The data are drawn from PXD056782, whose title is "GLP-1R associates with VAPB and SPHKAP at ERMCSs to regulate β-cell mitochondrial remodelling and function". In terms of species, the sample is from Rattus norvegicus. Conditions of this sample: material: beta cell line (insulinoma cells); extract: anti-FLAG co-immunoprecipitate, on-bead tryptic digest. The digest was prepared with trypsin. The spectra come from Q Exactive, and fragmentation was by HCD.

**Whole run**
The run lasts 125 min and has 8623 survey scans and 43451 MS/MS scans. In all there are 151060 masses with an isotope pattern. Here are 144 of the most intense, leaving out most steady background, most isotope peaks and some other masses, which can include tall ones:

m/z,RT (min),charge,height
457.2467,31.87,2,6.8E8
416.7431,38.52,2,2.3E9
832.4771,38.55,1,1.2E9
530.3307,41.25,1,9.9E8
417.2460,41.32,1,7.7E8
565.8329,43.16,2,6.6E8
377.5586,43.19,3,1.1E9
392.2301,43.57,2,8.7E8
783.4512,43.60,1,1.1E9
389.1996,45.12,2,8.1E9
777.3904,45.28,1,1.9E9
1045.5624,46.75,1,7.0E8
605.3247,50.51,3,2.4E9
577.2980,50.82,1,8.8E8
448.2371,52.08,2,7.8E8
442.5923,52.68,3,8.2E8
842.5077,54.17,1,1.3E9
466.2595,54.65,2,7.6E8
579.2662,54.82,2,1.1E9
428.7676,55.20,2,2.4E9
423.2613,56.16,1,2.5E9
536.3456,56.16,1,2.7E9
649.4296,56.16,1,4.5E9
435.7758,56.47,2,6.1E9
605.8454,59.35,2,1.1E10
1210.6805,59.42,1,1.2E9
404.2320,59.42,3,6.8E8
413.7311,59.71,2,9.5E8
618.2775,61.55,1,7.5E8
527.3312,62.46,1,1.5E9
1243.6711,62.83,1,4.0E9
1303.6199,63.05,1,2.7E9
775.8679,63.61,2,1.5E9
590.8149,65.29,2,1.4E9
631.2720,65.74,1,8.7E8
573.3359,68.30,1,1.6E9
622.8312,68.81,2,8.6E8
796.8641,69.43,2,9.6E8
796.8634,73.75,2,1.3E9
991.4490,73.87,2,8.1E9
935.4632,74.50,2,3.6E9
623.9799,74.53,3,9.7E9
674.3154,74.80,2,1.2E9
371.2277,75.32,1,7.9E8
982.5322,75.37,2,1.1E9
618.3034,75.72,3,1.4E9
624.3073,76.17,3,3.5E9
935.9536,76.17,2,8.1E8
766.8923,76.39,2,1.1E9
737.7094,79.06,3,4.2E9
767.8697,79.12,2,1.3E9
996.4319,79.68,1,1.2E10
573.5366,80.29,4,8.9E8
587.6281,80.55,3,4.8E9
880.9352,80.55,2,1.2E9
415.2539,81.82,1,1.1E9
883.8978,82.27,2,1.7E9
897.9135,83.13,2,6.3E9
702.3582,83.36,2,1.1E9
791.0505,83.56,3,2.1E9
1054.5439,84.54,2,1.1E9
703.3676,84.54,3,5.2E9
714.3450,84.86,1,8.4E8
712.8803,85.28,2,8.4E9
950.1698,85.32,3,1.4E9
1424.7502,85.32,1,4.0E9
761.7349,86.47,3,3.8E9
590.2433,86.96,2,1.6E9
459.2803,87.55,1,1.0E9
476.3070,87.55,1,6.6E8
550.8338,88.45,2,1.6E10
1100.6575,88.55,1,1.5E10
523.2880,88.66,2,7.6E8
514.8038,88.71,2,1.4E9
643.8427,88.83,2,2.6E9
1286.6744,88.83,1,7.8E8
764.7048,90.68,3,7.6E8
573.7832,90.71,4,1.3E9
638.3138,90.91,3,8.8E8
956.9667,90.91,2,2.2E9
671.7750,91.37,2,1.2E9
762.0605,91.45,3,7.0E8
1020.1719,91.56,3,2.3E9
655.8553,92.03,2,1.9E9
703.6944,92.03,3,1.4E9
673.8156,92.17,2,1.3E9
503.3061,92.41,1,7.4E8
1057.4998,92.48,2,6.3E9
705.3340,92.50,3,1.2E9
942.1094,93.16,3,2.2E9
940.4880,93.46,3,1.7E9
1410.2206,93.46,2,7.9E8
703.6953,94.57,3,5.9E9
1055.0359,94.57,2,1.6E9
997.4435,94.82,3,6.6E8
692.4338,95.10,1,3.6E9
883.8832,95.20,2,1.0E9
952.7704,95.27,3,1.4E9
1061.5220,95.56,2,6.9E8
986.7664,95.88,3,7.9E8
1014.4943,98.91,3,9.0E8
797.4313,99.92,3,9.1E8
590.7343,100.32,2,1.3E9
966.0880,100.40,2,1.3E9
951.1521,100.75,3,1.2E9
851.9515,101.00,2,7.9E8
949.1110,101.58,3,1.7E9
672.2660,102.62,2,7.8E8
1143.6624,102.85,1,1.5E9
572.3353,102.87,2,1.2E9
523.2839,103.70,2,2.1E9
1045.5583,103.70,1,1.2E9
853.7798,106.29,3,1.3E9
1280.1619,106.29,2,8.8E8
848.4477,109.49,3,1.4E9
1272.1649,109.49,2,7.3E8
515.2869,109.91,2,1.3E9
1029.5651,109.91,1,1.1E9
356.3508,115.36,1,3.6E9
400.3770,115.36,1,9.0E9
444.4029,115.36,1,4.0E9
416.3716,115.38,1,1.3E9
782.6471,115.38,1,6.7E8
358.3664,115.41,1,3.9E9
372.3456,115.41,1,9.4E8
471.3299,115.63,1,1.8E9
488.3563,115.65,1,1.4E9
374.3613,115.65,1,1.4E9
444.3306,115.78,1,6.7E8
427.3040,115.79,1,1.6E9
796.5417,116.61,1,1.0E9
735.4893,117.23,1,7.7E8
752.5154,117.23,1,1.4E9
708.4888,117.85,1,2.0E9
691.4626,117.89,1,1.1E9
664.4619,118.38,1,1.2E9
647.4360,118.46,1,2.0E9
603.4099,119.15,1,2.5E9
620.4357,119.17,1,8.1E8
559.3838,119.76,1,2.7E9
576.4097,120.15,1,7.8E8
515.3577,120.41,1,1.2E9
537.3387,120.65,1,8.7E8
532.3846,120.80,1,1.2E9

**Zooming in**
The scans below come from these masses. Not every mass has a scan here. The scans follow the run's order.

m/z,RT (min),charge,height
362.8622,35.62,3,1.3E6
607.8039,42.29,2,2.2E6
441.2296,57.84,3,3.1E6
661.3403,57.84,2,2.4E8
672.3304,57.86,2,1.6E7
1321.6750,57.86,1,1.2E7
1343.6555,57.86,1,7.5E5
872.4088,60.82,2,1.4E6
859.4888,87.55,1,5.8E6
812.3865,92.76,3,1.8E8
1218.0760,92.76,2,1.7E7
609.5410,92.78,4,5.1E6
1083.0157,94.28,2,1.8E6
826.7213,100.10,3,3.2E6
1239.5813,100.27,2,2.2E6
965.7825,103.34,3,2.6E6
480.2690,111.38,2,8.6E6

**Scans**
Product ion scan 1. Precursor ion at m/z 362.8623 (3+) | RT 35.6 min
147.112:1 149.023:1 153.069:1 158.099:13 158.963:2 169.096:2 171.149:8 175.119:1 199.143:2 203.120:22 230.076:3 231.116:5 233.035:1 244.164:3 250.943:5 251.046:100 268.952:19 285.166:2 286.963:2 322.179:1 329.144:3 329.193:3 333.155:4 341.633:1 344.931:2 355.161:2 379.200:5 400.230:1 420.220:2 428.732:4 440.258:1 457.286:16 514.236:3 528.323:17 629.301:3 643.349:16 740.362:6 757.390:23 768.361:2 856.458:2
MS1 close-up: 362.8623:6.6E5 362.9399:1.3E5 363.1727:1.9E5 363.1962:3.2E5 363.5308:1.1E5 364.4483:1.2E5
Assignment: no peptide assigned

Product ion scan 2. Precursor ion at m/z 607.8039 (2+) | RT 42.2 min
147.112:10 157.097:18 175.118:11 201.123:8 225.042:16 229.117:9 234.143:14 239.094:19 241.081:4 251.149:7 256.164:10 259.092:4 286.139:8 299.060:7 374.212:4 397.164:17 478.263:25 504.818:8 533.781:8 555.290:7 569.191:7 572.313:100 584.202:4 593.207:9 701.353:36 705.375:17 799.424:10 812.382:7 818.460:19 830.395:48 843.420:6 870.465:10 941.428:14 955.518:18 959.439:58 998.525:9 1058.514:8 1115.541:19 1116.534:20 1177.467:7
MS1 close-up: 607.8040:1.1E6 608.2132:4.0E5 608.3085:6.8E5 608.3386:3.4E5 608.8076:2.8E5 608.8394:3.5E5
Assignment: VGVEEEPTAQR, 0.99
Peak identities: 572.313 y5, 959.439 y8, 830.395 y7, 701.353 y6, 1115.541 y10, 157.097 b2, 941.428 y8-H2O, 175.118 y1, 256.164 b3, 229.117 int VE, 201.123 int VE-CO, 286.139 int GVE, 1058.514 y9, 555.290 y5-NH3, 812.382 y7-H2O, 374.212 y3, 241.081 int EE-H2O, 259.092 int EE

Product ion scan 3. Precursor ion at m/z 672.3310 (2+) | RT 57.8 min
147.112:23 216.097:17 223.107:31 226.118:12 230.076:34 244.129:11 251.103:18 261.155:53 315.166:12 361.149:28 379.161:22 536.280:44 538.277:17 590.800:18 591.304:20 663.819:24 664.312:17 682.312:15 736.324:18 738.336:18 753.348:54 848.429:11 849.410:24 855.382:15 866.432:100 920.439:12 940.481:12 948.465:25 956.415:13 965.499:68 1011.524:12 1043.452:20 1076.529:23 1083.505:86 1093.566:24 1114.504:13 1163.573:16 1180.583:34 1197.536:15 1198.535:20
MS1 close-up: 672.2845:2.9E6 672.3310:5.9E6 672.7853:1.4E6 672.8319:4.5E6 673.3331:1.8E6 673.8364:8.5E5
Assignment: YSQVLANGLDNK and a sodium ion in place of a proton (+21.982 Da), position not fixed by the fragments, 0.90
Peak identities: 866.432 y8, 1083.505 b10, 965.499 y9, 753.348 y7, 261.155 y2, 1180.583 y11, 223.107 a2, 361.149 b3-H2O, 948.465 y9-NH3, 849.410 y8-NH3, 1093.566 y10, 663.819 precursor-NH3²⁺, 1076.529 y10-NH3, 147.112 y1, 379.161 b3, 591.304 y11²⁺ 13C, 590.800 y11²⁺, 736.324 y7-NH3, 251.103 b2, 216.097 int SQ, 538.277 y10-H2O²⁺, 1163.573 y11-NH3, 682.312 y6, 315.166 int SQV, 244.129 y2-NH3, 848.429 y8-H2O

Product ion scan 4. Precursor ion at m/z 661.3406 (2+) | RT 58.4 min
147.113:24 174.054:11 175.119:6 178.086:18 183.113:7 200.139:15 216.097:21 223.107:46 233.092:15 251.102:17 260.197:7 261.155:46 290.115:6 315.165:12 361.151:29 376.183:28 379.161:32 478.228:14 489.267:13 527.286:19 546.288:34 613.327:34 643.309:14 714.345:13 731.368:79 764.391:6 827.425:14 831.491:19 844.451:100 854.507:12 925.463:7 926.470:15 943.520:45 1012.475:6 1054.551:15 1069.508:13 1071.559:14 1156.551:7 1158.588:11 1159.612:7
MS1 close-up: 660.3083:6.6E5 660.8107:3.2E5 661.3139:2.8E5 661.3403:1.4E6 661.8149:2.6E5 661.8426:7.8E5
Compared with scan 3, the neutral mass is about 21.98 Da lighter. Shared peaks include scan 3's b2, b3, y1 and y2. Shifted by that mass: that scan's y7 to 731.368, y8 to 844.451, y9 to 943.520.
Assignment: YSQVLANGLDNK, 0.99
Peak identities: 844.451 y8, 731.368 y7, 261.155 y2, 223.107 a2, 943.520 y9, 546.288 y5, 379.161 b3, 361.151 b3-H2O, 376.183 y3, 147.113 y1, 216.097 int SQ, 527.286 y10-H2O²⁺, 251.102 b2, 233.092 b2-H2O, 1054.551 y10-NH3, 478.228 b4, 827.425 y8-NH3, 643.309 y6-NH3, 714.345 y7-NH3, 489.267 y4, 315.165 int SQV

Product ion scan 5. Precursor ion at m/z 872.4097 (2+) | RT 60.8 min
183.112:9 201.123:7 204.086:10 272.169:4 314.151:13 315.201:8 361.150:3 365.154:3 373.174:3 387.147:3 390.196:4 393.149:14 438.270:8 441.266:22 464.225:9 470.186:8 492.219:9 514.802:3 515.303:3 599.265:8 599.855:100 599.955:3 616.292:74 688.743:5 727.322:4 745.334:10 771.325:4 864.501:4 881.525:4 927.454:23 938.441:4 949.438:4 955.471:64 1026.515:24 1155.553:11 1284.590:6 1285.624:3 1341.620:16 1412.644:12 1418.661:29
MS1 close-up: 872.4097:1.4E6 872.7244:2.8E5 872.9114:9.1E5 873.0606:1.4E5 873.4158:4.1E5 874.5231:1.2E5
Assignment: VTMAGEEAPLEPENEK, 0.99
Peak identities: 616.292 y5, 955.471 y8, 1026.515 y9, 1341.620 y12, 314.151 b3-H2O, 1412.644 y13, 1155.553 y10, 745.334 y6, 183.112 b2-H2O, 599.265 y5-NH3, 470.186 int EPEN, 201.123 b2, 1284.590 y11, 727.322 y6-H2O, 938.441 y8-NH3, 390.196 y3, 771.325 b8-H2O, 373.174 y3-NH3, 387.147 int AGEE, 361.150 int TMAG

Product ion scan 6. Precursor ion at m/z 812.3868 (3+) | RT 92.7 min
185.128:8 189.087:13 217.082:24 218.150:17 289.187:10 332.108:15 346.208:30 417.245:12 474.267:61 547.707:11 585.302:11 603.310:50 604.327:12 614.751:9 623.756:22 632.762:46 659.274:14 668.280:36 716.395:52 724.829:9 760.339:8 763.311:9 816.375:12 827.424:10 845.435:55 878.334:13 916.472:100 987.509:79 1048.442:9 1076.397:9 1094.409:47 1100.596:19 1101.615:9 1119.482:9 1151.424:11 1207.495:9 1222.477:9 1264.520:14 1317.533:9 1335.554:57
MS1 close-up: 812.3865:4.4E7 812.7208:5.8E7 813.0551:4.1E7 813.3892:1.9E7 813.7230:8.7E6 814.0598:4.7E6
Assignment: SEDSTKDDTDLGALAAEIEGAGAAK, 0.99
Peak identities: 916.472 y10, 987.509 y11, 474.267 y6, 1335.554 b13, 845.435 y9, 716.395 y8, 603.310 y7, 1094.409 b10, 632.762 b12²⁺, 668.280 b13²⁺, 346.208 y4, 217.082 b2, 623.756 b12-H2O²⁺, 1100.596 y12, 218.150 y2, 332.108 b3, 1264.520 b12, 659.274 b13-H2O²⁺, 189.087 a2, 878.334 b8, 417.245 y5, 547.707 b10²⁺, 585.302 y7-H2O, 289.187 y3, 827.424 y9-H2O, 1207.495 b11, 763.311 b7, 1317.533 b13-H2O, 724.829 b14²⁺, 1076.397 b10-H2O, 760.339 b15²⁺, 185.128 int AL

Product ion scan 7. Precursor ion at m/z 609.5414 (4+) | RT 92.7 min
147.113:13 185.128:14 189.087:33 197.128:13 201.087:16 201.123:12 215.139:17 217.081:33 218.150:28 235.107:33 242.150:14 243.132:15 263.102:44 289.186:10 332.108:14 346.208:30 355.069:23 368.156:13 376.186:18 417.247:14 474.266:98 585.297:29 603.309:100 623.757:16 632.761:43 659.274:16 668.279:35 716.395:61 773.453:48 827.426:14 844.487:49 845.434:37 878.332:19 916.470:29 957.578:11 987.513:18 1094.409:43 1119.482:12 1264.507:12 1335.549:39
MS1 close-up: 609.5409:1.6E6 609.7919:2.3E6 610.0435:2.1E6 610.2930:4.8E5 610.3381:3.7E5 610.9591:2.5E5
Same neutral mass as scan 6, in a different charge state and at about the same time. Shared peaks include that scan's y4, y5, y6, y7, y8, y9, y10 and y11.
Assignment: SEDSTKDDTDLGALAAEIEGAGAAK, 0.99
Peak identities: 603.309 y7, 474.266 y6, 716.395 y8, 1094.409 b10, 632.761 b12²⁺, 1335.549 b13, 845.434 y9, 668.279 b13²⁺, 189.087 a2, 217.081 b2, 346.208 y4, 585.297 y7-H2O, 916.470 y10, 218.150 y2, 878.332 b8, 987.513 y11, 215.139 int EI-CO, 623.757 b12-H2O²⁺, 201.087 int AE, 659.274 b13-H2O²⁺, 243.132 int EI, 185.128 int AL, 332.108 b3, 242.150 int LGA, 827.426 y9-H2O, 417.247 y5, 147.113 y1, 1264.507 b12, 201.123 y2-NH3, 289.186 y3

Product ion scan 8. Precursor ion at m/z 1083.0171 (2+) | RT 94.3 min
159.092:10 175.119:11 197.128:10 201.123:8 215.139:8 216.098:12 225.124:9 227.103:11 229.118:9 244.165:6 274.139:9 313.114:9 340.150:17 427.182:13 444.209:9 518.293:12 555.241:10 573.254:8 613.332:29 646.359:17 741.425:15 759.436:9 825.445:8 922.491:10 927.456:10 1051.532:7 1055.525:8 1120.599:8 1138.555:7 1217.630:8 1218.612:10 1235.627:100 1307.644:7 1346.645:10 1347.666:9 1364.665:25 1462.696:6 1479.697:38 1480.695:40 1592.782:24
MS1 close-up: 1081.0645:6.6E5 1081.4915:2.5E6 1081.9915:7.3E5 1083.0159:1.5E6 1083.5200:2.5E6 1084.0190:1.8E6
Assignment: ELDSQLDEPSEYIQTLER, 0.99
Peak identities: 1235.627 y10, 1480.695 y12 13C, 1479.697 y12, 1364.665 y11, 1592.782 y13, 340.150 b3-H2O, 646.359 y5, 741.425 y6-H2O, 427.182 b4-H2O, 216.098 int SQ, 518.293 y4, 175.119 y1, 227.103 int EP, 922.491 y7, 1218.612 y10-NH3, 555.241 b5-H2O, 1346.645 y11-H2O, 444.209 int LDSQ, 225.124 b2-H2O, 759.436 y6, 229.118 int LD, 1217.630 y10-H2O, 215.139 a2, 573.254 b5, 201.123 int LD-CO, 1051.532 y8

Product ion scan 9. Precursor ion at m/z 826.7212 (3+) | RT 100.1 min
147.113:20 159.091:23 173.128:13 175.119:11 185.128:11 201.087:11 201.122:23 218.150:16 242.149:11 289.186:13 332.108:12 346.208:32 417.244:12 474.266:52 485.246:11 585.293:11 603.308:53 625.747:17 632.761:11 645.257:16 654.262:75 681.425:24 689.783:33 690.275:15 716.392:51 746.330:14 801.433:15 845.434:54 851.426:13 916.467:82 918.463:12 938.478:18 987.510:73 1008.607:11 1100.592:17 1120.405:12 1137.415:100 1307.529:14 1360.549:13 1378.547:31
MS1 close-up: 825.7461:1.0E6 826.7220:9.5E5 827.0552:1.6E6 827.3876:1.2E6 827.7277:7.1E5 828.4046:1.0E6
Assignment: not identified

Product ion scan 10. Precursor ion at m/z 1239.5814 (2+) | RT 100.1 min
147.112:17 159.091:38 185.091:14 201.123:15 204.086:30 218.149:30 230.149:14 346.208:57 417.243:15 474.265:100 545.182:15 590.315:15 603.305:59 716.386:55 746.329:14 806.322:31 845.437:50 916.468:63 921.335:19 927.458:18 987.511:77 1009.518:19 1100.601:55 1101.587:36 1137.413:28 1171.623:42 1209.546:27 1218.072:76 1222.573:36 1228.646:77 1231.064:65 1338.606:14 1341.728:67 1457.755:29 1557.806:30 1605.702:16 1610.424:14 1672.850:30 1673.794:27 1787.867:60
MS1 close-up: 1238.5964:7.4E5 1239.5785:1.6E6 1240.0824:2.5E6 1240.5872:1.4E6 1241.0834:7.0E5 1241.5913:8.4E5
Relative to scan 6, the neutral mass is about 43.01 Da heavier. Recurring here: scan 6's y5, y6, y7, y8, y9, y10, y11 and y12. Shifted by that mass, divided by the ion's charge: that scan's b7 to 806.322, b8 to 921.335, b10 to 1137.413, b14²⁺ to 746.329.
Assignment: [+43.0058]-SEDSTKDDTDLGALAAEIEGAGAAK, 0.70; alternatively SEDSTK[+43.0058]DDTDLGALAAEIEGAGAAK, 0.10; alternatively something unlisted, 0.20
Peak identities under the best match: 474.265 y6, 1228.646 y14, 987.511 y11, 1341.728 y15, 1231.064 precursor-NH3²⁺, 916.468 y10, 1787.867 y19, 603.305 y7, 346.208 y4, 1100.601 y12, 716.386 y8, 845.437 y9, 1171.623 y13, 806.322 b7, 218.149 y2, 1672.850 y18, 1557.806 y17, 1137.413 b10, 921.335 b8, 147.112 y1, 417.243 y5, 201.123 y2-NH3, 545.182 b5-H2O, 230.149 int TK, 746.329 b14²⁺

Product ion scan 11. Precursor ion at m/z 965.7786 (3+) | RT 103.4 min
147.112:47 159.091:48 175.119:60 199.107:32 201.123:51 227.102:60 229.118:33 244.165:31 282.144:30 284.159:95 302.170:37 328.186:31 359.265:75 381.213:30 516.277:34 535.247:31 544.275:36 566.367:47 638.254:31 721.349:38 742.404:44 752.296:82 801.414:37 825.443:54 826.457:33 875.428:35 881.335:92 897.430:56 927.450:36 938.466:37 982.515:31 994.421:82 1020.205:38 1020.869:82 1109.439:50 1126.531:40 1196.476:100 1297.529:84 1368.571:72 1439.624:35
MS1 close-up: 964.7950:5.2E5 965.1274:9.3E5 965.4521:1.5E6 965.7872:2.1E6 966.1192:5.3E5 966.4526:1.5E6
Assignment: STLVNNIIDLEEN[+0.9840]AATSDLENCSGTDR, 0.70; alternatively STLVNNIIDLEENAATSDLENCSGTDR via the M+1 peak, 0.15; alternatively something unlisted, 0.15
Peak identities under the best match: 1196.476 y11, 284.159 b3-H2O, 881.335 y8, 1297.529 y12, 752.296 y7, 994.421 y9, 1368.571 y13, 175.119 y1, 201.123 int ID-CO, 1109.439 y10, 742.404 b7, 302.170 b3, 1439.624 y14, 229.118 int ID, 535.247 y5, 638.254 y6

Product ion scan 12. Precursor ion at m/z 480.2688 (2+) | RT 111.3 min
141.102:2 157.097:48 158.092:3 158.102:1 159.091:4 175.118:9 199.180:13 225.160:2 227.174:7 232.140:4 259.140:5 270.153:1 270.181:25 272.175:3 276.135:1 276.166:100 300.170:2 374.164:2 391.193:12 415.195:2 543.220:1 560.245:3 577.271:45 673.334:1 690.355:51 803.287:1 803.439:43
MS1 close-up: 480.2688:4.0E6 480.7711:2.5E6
Assignment: [+42.0106]-VKLWDTR, 0.98
Peak identities: 276.166 y2, 690.355 y5, 577.271 y4, 270.181 b2, 391.193 y3, 175.118 y1, 259.140 y2-NH3, 159.091 immonium W, 560.245 y4-NH3, 272.175 int LW-CO, 158.092 y1-NH3, 374.164 y3-NH3, 300.170 int LW, 415.195 int LWD, 673.334 y5-NH3

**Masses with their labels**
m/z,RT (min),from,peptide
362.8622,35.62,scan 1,unknown
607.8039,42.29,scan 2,VGVEEEPTAQR
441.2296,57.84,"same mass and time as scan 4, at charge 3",YSQVLANGLDNK
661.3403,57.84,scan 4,YSQVLANGLDNK
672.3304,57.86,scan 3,YSQVLANGLDNK with a sodium ion in place of a proton (+21.982 Da); the site is not settled
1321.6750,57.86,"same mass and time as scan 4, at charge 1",YSQVLANGLDNK
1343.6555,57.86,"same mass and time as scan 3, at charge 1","YSQVLANGLDNK and a sodium ion in place of a proton (+21.982 Da), position not fixed by the fragments"
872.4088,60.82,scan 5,VTMAGEEAPLEPENEK
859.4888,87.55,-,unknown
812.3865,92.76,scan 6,SEDSTKDDTDLGALAAEIEGAGAAK
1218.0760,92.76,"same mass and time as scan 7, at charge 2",SEDSTKDDTDLGALAAEIEGAGAAK
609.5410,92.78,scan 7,SEDSTKDDTDLGALAAEIEGAGAAK
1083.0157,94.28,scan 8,ELDSQLDEPSEYIQTLER
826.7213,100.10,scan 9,unknown
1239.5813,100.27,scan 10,[+43.0058]-SEDSTKDDTDLGALAAEIEGAGAAK (site uncertain)
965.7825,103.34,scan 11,STLVNNIIDLEEN[+0.9840]AATSDLENCSGTDR (uncertain)
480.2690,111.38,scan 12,[+42.0106]-VKLWDTR